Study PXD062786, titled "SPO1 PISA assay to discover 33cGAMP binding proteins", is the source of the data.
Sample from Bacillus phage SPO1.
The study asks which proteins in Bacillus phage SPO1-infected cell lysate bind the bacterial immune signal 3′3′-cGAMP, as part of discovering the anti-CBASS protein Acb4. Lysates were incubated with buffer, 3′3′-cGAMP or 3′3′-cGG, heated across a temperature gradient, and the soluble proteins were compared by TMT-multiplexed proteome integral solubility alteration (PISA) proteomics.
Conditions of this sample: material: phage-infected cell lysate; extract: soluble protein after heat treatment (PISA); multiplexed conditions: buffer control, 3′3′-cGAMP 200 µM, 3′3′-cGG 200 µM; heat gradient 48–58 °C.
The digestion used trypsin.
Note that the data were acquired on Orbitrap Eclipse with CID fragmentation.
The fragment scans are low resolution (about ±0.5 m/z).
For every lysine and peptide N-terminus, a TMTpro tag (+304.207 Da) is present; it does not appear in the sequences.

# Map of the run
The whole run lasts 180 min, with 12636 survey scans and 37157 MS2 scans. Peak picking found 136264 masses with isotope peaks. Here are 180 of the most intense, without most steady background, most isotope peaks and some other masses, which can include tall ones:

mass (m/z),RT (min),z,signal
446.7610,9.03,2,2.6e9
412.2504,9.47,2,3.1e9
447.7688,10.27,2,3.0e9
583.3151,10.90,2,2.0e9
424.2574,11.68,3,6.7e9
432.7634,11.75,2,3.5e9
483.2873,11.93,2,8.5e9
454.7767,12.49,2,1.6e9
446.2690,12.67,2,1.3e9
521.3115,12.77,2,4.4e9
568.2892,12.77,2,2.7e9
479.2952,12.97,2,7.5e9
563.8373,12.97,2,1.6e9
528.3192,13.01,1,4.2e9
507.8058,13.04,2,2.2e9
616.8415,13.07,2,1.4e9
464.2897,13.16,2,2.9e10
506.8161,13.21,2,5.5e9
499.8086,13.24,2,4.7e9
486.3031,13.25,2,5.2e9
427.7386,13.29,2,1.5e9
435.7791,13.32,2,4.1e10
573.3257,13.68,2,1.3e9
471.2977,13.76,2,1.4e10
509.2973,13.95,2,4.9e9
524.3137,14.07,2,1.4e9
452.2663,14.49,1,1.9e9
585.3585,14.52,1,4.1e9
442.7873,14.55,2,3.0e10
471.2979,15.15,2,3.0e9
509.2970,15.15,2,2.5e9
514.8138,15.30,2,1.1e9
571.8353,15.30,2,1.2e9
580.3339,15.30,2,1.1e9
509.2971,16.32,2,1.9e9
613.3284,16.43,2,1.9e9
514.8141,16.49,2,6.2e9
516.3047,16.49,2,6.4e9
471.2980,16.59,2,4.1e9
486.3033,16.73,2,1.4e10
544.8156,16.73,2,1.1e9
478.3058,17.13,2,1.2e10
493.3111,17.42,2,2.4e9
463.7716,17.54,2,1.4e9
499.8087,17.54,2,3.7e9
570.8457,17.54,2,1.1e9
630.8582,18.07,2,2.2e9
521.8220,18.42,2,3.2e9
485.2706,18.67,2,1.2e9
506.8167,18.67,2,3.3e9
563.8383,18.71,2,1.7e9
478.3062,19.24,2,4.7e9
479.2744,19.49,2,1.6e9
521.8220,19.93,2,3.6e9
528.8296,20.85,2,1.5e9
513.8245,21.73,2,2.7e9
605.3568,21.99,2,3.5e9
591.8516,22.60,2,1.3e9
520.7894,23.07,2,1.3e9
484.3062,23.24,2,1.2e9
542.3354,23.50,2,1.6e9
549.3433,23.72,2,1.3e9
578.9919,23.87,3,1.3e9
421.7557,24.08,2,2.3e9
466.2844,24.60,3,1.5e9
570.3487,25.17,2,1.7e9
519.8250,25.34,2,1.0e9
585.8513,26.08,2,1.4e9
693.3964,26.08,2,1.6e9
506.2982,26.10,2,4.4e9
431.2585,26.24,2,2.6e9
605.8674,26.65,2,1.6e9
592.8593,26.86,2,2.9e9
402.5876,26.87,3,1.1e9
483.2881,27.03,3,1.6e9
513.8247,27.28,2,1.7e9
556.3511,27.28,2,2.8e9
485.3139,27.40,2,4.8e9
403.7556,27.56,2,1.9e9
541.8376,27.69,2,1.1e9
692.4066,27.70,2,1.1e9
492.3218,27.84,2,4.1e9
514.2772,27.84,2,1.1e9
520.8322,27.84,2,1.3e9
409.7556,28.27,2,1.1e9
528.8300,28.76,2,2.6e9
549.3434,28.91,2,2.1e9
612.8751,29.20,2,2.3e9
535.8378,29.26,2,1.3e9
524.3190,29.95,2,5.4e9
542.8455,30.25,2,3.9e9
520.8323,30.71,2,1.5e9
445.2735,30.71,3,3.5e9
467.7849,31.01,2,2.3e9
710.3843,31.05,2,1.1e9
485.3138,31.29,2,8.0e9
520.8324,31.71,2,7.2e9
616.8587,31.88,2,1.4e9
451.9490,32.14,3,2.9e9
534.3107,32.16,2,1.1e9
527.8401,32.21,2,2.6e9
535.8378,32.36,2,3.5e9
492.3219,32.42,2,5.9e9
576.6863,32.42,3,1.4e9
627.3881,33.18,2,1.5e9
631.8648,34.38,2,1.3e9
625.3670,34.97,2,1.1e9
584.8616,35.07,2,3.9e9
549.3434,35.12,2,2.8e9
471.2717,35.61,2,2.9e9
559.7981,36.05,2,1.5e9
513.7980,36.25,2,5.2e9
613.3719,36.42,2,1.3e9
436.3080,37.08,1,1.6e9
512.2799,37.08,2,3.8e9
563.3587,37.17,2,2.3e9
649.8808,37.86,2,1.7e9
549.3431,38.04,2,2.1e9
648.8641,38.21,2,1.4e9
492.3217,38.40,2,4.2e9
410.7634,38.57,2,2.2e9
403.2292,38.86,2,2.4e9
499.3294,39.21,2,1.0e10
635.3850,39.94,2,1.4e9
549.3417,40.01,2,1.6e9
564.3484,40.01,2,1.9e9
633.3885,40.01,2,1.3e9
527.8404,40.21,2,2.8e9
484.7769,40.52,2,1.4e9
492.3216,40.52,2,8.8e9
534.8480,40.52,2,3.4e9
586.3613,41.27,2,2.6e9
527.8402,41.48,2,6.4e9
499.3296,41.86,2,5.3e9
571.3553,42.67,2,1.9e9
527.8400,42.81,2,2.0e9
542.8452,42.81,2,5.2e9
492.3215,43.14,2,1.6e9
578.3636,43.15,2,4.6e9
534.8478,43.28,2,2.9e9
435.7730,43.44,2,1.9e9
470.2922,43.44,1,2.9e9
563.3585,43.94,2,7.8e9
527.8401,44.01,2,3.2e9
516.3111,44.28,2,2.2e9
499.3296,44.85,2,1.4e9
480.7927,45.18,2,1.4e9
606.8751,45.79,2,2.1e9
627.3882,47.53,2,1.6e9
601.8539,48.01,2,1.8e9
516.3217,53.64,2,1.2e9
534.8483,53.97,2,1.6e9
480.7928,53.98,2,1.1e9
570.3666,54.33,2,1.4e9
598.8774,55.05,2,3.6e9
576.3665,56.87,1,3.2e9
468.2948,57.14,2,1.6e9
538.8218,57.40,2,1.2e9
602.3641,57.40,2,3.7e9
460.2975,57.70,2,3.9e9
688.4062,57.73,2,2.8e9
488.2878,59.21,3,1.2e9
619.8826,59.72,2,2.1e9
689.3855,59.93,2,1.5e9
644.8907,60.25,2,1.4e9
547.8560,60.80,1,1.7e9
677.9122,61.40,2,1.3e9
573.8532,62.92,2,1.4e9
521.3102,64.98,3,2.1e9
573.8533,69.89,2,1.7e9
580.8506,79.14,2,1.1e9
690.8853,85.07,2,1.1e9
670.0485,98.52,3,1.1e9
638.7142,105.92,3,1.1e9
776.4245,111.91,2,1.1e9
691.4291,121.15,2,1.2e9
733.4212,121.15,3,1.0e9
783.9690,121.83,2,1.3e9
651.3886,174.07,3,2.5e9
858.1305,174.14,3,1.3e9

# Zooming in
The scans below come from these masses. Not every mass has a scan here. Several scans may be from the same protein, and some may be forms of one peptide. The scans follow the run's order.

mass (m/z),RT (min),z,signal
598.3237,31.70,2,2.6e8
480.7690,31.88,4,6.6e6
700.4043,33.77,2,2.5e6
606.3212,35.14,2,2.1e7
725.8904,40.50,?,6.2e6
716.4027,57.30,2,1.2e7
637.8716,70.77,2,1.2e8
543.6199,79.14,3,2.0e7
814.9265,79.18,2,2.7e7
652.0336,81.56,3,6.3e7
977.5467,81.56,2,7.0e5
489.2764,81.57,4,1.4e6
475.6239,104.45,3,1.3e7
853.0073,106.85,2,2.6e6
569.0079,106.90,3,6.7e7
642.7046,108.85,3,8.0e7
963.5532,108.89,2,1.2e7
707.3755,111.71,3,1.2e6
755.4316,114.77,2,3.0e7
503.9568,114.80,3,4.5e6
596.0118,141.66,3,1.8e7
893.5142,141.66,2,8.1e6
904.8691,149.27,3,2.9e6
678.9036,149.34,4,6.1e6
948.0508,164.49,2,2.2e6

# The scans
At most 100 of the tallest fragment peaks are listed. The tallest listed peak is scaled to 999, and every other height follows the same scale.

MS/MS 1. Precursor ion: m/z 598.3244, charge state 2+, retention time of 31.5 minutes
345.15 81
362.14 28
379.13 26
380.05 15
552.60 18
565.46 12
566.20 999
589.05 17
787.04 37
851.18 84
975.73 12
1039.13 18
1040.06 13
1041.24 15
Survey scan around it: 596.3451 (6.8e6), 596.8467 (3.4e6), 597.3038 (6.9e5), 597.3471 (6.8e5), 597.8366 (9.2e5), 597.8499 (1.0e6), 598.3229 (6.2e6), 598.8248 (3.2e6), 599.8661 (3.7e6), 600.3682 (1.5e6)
What each peak is: b5 = 851.18, y3 = 345.15
Shortlist:
  AM[+15.9949]VNDIGR, probability 60%

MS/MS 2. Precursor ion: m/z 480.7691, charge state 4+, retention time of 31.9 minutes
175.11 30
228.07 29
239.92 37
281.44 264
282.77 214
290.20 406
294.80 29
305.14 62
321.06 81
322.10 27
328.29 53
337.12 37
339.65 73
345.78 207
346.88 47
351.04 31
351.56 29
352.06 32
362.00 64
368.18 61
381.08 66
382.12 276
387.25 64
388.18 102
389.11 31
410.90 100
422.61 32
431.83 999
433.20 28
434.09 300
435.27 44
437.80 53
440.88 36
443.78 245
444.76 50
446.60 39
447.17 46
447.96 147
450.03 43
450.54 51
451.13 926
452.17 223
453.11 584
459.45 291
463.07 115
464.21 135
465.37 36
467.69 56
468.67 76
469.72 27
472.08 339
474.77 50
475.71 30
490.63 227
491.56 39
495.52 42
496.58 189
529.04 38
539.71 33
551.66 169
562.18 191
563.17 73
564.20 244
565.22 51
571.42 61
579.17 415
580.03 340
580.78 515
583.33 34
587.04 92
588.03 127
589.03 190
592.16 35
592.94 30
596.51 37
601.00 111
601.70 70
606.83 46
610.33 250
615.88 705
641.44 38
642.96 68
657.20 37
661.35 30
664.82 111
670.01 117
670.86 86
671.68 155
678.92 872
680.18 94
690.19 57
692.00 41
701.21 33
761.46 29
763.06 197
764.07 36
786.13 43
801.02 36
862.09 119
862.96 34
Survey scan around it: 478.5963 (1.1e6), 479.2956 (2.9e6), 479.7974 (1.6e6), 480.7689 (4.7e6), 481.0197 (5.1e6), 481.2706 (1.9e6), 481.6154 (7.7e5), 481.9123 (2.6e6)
What each peak is: y1 = 451.13, b9++ = 678.92, y8++ = 615.88, b9+++ = 453.11, y7++ = 580.78, b1 = 434.09, b8++ = 610.33, y2 = 564.20, y1 isotope = 452.17, y2++ = 282.77, b2 = 562.18, y6++ = 551.66, y8+++ = 410.90, y9++ = 680.18, b2 isotope = 563.17, b3 = 690.19, y2 isotope = 565.22, b1 isotope = 435.27
Shortlist:
  EQQAGHTYHIK, probability 99%

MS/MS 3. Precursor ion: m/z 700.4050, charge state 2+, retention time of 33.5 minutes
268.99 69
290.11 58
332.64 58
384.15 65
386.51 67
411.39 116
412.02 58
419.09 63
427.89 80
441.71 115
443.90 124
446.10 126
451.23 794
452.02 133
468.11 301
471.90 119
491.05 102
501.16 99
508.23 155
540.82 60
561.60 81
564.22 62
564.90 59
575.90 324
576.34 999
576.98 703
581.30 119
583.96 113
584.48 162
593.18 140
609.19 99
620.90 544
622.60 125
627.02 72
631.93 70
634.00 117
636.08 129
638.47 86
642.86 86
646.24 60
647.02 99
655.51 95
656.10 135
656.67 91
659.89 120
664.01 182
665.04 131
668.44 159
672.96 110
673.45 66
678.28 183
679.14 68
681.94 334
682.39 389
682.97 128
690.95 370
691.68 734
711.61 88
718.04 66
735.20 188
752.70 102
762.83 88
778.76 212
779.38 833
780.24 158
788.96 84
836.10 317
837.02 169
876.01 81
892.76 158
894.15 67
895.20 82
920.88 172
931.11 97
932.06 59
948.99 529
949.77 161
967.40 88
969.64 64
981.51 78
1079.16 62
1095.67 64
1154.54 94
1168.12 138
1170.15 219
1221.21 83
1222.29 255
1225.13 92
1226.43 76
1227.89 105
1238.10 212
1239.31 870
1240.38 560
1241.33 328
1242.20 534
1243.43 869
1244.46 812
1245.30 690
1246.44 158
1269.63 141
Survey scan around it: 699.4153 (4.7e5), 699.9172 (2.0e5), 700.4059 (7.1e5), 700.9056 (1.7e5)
What each peak is: y4 = 779.38, y1 = 451.23, b3 = 620.90, parent-H2O++ = 690.95, b5 = 836.10, b4 = 735.20, b5 isotope = 837.02, y4 isotope = 780.24, a3 = 593.18, y6++ = 491.05, y6 = 981.51, y5 = 894.15, b4-NH3 = 718.04, b1 = 419.09, y2 = 564.22
Shortlist:
  NSDNTIK, probability 75%

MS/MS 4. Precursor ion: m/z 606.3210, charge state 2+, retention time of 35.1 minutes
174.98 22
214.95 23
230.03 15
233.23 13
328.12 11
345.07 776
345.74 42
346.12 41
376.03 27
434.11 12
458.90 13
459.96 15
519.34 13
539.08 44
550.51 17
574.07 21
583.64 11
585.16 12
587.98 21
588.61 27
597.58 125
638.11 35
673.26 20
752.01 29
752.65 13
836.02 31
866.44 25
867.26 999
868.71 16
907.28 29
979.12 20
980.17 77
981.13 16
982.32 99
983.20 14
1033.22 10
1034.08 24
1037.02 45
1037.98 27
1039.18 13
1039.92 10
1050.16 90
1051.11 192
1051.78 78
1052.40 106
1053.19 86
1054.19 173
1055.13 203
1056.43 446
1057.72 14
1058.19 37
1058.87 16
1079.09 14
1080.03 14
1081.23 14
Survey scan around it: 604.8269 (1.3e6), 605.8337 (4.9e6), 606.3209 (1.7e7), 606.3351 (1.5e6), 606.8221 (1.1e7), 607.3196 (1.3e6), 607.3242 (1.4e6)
What each peak is: b5 = 867.26, y3 = 345.07, b6 = 980.17, b2 = 539.08, b3 = 638.11, b1 = 376.03, y2-NH3 = 214.95, y1 = 174.98, y5 = 574.07, y6 = 673.26, b6 isotope = 981.13
Shortlist:
  AM[+31.9898]VNDIGR, probability 90%

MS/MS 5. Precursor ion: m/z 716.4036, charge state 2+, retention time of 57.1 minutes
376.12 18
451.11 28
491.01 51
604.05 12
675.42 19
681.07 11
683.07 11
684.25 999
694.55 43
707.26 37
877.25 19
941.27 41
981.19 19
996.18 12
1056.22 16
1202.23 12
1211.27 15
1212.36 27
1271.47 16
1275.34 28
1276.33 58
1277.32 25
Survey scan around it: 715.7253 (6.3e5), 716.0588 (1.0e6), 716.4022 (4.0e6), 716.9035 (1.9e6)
What each peak is: b2 = 491.01, y5 = 941.27, parent-H2O++ = 707.26, y1 = 451.11, b6 = 981.19
Shortlist:
  ADLM[+15.9949]TEK, probability 80%

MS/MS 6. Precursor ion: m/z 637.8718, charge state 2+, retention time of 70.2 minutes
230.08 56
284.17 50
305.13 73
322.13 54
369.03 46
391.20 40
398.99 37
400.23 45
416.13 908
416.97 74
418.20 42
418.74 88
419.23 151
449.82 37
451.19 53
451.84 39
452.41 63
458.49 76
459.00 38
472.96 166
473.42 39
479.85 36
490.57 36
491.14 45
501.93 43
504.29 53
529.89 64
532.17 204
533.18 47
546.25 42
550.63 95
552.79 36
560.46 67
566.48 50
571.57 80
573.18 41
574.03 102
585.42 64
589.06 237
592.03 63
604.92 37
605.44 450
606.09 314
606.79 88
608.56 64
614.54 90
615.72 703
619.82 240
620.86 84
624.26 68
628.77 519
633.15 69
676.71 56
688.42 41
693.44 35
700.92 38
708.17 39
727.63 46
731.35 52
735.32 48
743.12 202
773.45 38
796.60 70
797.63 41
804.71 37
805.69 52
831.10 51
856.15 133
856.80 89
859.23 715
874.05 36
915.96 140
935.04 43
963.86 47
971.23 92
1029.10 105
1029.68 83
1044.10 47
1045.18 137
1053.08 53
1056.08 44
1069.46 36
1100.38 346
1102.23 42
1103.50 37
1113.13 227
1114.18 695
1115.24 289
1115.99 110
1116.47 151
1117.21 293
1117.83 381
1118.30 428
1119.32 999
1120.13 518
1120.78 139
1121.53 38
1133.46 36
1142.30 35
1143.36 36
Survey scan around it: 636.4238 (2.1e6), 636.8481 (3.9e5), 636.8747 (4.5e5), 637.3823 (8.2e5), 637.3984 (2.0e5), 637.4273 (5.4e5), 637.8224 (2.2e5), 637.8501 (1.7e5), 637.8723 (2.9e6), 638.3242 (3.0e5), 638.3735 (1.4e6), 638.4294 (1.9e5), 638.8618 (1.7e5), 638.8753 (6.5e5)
What each peak is: y4 = 416.13, b5 = 859.23, parent-H2O++ = 628.77, a3 = 605.44, b8 = 1100.38, b2 = 532.17, y7 = 743.12, b1 = 419.23, y8 = 856.15, y4 isotope = 416.97, b3 = 633.15, y6-H2O = 624.26, a2 = 504.29, b2 isotope = 533.18, a1 = 391.20
Shortlist:
  NLTPEGIAR, probability 45%

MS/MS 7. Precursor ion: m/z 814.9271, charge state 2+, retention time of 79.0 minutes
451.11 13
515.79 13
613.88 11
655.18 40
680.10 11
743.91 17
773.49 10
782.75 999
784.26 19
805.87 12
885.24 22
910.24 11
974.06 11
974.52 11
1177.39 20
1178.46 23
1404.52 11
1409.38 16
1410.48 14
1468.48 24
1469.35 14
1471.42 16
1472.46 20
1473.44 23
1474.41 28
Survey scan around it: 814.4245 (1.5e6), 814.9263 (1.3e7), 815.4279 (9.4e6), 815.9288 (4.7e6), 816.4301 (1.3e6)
What each peak is: y3 = 655.18, b7 = 1178.46, y5 = 885.24, y7 = 1177.39, y1 = 451.11
Shortlist:
  M[+15.9949]YETEGFK, probability 90%

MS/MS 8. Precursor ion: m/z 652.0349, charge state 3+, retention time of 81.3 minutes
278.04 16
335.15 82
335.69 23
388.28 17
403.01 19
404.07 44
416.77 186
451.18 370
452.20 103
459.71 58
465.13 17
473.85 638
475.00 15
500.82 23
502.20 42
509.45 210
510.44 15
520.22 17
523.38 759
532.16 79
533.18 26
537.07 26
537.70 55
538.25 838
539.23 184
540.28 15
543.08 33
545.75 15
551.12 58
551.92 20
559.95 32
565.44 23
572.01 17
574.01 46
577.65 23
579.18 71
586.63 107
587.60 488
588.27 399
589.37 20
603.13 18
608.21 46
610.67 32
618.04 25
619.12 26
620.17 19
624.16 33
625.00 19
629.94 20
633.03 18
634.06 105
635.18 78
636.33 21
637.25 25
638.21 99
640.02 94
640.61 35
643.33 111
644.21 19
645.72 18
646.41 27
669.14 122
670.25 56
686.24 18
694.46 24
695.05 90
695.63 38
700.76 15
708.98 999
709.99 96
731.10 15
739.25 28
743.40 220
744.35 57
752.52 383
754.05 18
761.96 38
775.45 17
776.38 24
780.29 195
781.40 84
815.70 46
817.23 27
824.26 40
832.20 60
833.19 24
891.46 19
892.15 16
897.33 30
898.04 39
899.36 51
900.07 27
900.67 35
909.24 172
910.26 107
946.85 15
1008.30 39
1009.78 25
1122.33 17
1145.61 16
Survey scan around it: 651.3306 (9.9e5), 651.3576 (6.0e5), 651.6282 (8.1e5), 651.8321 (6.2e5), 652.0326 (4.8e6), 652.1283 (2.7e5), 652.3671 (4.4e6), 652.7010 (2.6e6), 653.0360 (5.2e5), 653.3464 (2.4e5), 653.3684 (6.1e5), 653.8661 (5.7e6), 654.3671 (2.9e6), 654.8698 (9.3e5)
What each peak is: b9++ = 708.98, y2 = 538.25, b6++ = 523.38, b5++ = 473.85, b7++ = 587.60, b10++ = 752.52, y1 = 451.18, b10-H2O++ = 743.40, y4 = 780.29, b4++ = 416.77, y2 isotope = 539.23, y5 = 909.24, b3 = 669.14, y8++ or b8-H2O++ = 643.33, y5 isotope = 910.26, y1 isotope = 452.20, y4 isotope = 781.40, b3++ = 335.15, b2 = 532.16, b4 = 832.20, b3 isotope = 670.25, b1 = 404.07, y6 = 1008.30, b2 isotope = 533.18, b4 isotope = 833.19
Shortlist:
  VQHYNVEEISK, probability 99%

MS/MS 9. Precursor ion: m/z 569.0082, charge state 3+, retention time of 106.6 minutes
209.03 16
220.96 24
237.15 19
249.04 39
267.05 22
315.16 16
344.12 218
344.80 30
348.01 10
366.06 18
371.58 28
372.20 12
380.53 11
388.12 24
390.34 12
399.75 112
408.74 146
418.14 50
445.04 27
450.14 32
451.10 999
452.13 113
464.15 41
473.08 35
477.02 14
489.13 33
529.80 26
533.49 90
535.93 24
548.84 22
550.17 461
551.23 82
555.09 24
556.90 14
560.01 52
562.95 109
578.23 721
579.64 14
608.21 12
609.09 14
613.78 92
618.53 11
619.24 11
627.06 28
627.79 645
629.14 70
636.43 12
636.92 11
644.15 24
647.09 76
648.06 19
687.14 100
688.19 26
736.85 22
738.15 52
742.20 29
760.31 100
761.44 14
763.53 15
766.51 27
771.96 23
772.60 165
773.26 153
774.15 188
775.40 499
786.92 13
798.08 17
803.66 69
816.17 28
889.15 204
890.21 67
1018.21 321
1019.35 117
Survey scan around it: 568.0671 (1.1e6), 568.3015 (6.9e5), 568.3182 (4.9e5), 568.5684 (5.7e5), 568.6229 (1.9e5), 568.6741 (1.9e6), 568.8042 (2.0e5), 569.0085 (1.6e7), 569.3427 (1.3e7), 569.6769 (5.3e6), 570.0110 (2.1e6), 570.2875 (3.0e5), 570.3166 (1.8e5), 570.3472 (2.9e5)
What each peak is: y1 = 451.10, b8++ = 578.23, b9++ = 627.79, y2 = 550.17, b7 = 1018.21, y3++ = 344.12, b6 = 889.15, y4++ = 408.74, b7 isotope = 1019.35, y1 isotope = 452.13, parent-H2O+++ = 562.95, y3 = 687.14, b5 = 760.31, y2 isotope = 551.23, b4 = 647.09, b4-H2O = 629.14, b6 isotope = 890.21, b3 = 560.01, b1 = 418.14, y5++ = 473.08, b2 = 489.13, b5-H2O = 742.20, b5-H2O++ = 371.58, y4 = 816.17, b6++ = 445.04, y6++ = 529.80, y3 isotope = 688.19, y9++ = 644.15, b4 isotope = 648.06, b5 isotope = 761.44
Shortlist:
  LAASLEEHVK, probability 99%

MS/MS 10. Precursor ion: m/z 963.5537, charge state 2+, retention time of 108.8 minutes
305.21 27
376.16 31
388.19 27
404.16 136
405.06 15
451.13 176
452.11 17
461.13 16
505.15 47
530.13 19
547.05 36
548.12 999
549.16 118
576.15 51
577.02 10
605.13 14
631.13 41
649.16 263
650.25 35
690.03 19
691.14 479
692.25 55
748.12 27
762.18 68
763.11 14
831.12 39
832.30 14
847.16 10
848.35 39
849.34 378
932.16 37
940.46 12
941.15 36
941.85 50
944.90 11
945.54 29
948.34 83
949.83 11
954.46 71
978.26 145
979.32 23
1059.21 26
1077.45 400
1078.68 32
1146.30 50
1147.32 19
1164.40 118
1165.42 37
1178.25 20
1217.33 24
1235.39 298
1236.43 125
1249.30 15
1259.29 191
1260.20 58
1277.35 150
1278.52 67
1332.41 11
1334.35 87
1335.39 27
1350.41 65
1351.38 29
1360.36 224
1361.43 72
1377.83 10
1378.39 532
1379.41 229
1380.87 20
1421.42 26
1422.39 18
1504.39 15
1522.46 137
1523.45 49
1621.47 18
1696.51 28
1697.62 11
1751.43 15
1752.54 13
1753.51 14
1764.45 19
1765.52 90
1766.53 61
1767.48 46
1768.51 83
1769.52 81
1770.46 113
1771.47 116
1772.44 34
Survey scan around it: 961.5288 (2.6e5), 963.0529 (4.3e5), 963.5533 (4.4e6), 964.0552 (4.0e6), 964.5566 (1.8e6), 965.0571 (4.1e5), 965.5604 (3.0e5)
What each peak is: y2 or a3 = 548.12, b11 = 1378.39, b4 = 691.14, y7 = 1077.45, y5 = 849.34, y9 = 1235.39, y3 = 649.16, b11 isotope = 1379.41, b11-H2O = 1360.36, y1 = 451.13, b10 = 1277.35, b7 = 978.26, y12 = 1522.46, b1 = 404.16, y9 isotope = 1236.43, b9 = 1164.40, y6 = 948.34, b11-H2O isotope = 1361.43, parent-H2O++ = 954.46, y4 = 762.18, b10 isotope = 1278.52, b4 isotope = 692.25, b3 = 576.15, b9-H2O = 1146.30, y12 isotope = 1523.45, b2 = 505.15, y3-H2O = 631.13, b6-H2O = 831.12, b9 isotope = 1165.42, y3 isotope = 650.25, a1 = 376.16, b5 = 748.12, y11 = 1421.42, b7 isotope = 979.32, b9-H2O isotope = 1147.32, y2-H2O = 530.13, y11 isotope = 1422.39, y1 isotope = 452.11, b1 isotope = 405.06, y4 isotope = 763.11, b3 isotope = 577.02
Shortlist:
  VTADGTEVSLTPK, probability 99%

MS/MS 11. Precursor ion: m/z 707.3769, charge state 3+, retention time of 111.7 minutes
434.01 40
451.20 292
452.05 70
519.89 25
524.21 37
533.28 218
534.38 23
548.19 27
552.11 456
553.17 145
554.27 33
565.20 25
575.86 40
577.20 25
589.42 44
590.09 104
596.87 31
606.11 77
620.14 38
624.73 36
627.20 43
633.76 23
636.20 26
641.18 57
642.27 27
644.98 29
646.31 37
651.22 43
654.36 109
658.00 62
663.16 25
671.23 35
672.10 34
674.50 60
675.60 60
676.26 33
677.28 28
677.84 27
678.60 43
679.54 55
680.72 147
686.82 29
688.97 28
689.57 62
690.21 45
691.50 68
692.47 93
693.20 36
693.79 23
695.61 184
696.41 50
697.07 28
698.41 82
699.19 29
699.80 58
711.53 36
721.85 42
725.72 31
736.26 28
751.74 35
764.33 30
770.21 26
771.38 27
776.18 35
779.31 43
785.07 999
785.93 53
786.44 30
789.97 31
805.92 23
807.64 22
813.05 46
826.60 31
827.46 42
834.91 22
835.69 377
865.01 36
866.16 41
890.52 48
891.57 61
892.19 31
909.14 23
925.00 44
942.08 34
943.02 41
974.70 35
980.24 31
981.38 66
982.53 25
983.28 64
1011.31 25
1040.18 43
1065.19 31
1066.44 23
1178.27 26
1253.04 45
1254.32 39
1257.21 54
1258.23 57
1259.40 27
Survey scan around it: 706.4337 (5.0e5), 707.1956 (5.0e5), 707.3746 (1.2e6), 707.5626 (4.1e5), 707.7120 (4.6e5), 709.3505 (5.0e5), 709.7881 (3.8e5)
What each peak is: b10++ = 785.07, y2 = 552.11, b11++ = 835.69, y1 = 451.20, b6++ = 533.28, y2 isotope = 553.17, b8++ = 654.36, b7++ = 590.09, y1 isotope = 452.05
Shortlist:
  EIQDQM[+15.9949]IENFTK, probability 99%

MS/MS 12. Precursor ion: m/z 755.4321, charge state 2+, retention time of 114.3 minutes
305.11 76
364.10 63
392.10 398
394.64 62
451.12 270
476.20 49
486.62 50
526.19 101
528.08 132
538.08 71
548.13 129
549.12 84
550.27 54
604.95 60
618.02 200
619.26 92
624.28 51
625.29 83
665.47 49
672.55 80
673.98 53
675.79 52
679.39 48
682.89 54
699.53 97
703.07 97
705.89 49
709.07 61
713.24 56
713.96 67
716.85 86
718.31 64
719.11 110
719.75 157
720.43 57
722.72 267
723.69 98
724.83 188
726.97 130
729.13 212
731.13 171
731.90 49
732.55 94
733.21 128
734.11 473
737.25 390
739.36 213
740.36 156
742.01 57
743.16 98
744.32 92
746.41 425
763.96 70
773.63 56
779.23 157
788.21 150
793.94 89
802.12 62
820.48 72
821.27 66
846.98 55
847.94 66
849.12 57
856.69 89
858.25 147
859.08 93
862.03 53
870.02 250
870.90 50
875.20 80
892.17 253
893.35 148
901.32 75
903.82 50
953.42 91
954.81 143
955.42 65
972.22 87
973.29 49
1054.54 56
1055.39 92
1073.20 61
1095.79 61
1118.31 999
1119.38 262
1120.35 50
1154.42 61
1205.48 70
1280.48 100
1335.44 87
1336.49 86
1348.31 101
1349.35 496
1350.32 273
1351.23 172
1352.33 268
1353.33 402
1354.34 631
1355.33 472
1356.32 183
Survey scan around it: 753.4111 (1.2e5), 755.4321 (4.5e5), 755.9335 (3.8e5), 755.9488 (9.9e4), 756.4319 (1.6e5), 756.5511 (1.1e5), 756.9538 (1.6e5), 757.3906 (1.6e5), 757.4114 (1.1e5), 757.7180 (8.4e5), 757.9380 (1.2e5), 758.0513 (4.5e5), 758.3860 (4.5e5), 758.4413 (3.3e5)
What each peak is: y10 = 1118.31, parent-H2O++ = 746.41, b1 = 392.10, y10 isotope = 1119.38, y8 = 892.17, b3 = 618.02, b4 = 731.13, y7 = 779.23, b5 = 788.21, y8 isotope = 893.35, a4 = 703.07, b8-H2O = 1055.39, b7 = 972.22, b10 = 1335.44, b10 isotope = 1336.49, y8-NH3 = 875.20, y5++ = 305.11, b6 = 901.32, y4 = 538.08, a1 = 364.10, b9-H2O = 1154.42, b8 = 1073.20, b4-H2O = 713.24, b7 isotope = 973.29
Shortlist:
  SPEIGLATVYR, probability 99%

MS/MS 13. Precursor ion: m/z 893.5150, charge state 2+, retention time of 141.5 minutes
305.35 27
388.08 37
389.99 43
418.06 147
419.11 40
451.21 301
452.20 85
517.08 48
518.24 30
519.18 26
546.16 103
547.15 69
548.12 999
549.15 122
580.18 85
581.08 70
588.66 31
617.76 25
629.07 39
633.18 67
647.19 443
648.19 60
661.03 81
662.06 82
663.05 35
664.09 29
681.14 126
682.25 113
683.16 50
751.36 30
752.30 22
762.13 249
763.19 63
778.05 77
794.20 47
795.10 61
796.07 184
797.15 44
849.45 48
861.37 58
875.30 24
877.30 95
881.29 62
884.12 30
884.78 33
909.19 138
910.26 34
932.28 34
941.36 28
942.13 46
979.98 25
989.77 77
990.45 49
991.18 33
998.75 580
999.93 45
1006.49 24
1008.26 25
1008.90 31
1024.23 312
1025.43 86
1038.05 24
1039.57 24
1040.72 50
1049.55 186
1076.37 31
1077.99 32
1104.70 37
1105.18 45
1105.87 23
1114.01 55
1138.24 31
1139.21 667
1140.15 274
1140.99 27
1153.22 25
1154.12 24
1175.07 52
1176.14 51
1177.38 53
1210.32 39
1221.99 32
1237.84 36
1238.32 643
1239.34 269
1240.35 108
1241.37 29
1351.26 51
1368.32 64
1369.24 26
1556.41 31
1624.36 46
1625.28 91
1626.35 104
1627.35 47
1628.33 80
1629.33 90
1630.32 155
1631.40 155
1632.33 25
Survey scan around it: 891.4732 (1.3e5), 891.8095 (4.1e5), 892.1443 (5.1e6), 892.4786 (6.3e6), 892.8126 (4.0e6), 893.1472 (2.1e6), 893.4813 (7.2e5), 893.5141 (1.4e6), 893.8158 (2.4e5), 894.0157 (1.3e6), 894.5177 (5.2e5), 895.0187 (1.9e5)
What each peak is: y2 = 548.12, b7 = 1139.21, b8 = 1238.32, y3 = 647.19, b6 = 1024.23, y1 = 451.21, b7 isotope = 1140.15, b8 isotope = 1239.34, y4 = 762.13, b4 = 796.07, b1 = 418.06, b5 = 909.19, y2 isotope = 549.15, b2 = 546.16, y5 = 877.30, y1 isotope = 452.20, b4-H2O = 778.05, b3 = 633.18, y9 = 1368.32, y4 isotope = 763.19, a5 = 881.29, y3 isotope = 648.19, b4 isotope = 797.15, a1 = 389.99, b1 isotope = 419.11, y3-H2O = 629.07, b5 isotope = 910.26, y9 isotope = 1369.24, y7 = 1153.22
Shortlist:
  LQSYIDDVPK, probability 99%

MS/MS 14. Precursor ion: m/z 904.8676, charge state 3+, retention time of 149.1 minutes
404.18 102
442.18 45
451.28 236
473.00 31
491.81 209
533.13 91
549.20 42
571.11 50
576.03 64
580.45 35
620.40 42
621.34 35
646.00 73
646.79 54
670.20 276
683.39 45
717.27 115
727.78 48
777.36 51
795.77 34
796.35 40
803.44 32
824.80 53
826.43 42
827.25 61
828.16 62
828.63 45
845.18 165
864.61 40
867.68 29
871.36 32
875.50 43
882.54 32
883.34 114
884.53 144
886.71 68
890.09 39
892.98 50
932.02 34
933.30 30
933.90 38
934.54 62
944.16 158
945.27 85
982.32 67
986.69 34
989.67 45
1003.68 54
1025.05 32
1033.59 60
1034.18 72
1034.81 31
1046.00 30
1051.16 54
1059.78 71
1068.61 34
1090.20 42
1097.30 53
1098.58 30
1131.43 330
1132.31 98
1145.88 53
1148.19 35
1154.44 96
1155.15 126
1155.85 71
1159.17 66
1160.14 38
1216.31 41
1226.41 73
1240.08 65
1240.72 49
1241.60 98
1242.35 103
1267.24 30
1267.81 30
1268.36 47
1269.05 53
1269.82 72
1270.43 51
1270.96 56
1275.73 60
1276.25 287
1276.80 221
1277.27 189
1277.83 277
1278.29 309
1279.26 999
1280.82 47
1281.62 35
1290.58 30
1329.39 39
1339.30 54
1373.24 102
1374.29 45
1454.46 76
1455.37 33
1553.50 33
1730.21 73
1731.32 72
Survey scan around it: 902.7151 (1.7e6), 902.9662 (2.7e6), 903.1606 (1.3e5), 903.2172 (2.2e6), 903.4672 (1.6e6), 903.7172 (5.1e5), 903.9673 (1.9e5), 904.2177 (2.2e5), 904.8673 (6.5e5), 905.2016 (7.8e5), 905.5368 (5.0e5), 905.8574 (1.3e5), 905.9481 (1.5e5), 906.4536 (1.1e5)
What each peak is: b15++ = 1131.43, y6++ = 670.20, y1 = 451.28, y3++ = 491.81, b5 = 845.18, b6 = 944.16, y10++ = 884.53, y15++ = 1155.15, b4 = 717.27, y2 = 883.34, b1 = 404.18, b2 = 533.13, b6 isotope = 945.27, y5 = 1226.41, y11++ = 934.54, b5-H2O = 827.25, y8++ = 777.36
Shortlist:
  VEIAQVNTVDIEDVKK, probability 99%

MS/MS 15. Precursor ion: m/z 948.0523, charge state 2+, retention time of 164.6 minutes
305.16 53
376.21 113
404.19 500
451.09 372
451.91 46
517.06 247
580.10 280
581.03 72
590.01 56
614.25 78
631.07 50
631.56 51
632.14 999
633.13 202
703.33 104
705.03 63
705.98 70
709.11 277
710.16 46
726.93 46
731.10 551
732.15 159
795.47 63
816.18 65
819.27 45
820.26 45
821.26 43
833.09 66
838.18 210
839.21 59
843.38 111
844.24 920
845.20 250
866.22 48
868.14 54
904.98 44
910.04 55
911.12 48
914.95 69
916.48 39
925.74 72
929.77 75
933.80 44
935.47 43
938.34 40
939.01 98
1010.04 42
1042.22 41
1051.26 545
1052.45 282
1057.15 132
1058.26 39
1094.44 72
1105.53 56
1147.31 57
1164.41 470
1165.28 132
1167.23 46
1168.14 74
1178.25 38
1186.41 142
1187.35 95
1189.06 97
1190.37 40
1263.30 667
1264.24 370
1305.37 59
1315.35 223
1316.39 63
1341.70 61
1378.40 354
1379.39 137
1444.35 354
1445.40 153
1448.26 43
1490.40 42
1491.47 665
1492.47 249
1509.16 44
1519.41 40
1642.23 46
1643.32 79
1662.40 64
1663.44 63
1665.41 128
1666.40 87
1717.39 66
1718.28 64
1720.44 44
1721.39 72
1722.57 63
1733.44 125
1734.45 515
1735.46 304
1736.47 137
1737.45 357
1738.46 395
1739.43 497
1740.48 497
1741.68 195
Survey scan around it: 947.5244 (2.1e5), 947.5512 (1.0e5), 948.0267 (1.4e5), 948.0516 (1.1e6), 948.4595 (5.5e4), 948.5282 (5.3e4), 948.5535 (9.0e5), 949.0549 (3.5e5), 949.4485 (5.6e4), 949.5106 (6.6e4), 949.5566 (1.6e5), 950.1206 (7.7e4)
What each peak is: b3 = 632.14, b5 = 844.24, y8 = 1263.30, y10 = 1491.47, b4 = 731.10, y6 = 1051.26, b1 = 404.19, y7 = 1164.41, y1 = 451.09, y8 isotope = 1264.24, y9 = 1378.40, b10 = 1444.35, y6 isotope = 1052.45, y2 = 580.10, y3 = 709.11, b5 isotope = 845.20, y10 isotope = 1492.47, b2 = 517.06, b9 = 1315.35, y4 = 838.18, b3 isotope = 633.13, b4 isotope = 732.15, b10 isotope = 1445.40, b8 = 1186.41, y9 isotope = 1379.39, y7 isotope = 1165.28, a1 = 376.21, a4 = 703.33, parent-H2O++ = 939.01, b8 isotope = 1187.35, b3-H2O = 614.25, y2 isotope = 581.03, b9 isotope = 1316.39, y4 isotope = 839.21, y7-NH3 = 1147.31, y1 isotope = 451.91, y3 isotope = 710.16
Shortlist:
  VLDVIVNEEEK, probability 99%

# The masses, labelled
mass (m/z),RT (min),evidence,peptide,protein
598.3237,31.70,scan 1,AM[+15.9949]VNDIGR (uncertain),-
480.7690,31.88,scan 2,EQQAGHTYHIK,-
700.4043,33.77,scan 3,NSDNTIK (uncertain),-
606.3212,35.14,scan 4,AM[+31.9898]VNDIGR,-
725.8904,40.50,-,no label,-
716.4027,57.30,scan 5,ADLM[+15.9949]TEK (uncertain),-
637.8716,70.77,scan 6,NLTPEGIAR (only a guess),"Putative gene 59 protein (O48413), if the peptide is right"
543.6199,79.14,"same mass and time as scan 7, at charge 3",M[+15.9949]YETEGFK,-
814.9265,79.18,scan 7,M[+15.9949]YETEGFK,-
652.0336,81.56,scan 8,VQHYNVEEISK,Putative gene 59 protein (O48413)
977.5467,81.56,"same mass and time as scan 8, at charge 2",VQHYNVEEISK,Putative gene 59 protein (O48413)
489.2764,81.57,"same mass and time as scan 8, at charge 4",VQHYNVEEISK,Putative gene 59 protein (O48413)
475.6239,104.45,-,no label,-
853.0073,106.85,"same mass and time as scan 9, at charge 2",LAASLEEHVK,-
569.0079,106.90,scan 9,LAASLEEHVK,-
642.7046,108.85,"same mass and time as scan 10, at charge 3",VTADGTEVSLTPK,-
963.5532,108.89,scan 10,VTADGTEVSLTPK,-
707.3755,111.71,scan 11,EIQDQM[+15.9949]IENFTK,-
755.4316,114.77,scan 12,SPEIGLATVYR,-
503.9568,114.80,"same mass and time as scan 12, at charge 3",SPEIGLATVYR,-
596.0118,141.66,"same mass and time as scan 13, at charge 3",LQSYIDDVPK,-
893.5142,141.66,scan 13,LQSYIDDVPK,-
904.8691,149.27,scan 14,VEIAQVNTVDIEDVKK,-
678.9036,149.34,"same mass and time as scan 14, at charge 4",VEIAQVNTVDIEDVKK,-
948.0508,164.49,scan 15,VLDVIVNEEEK,-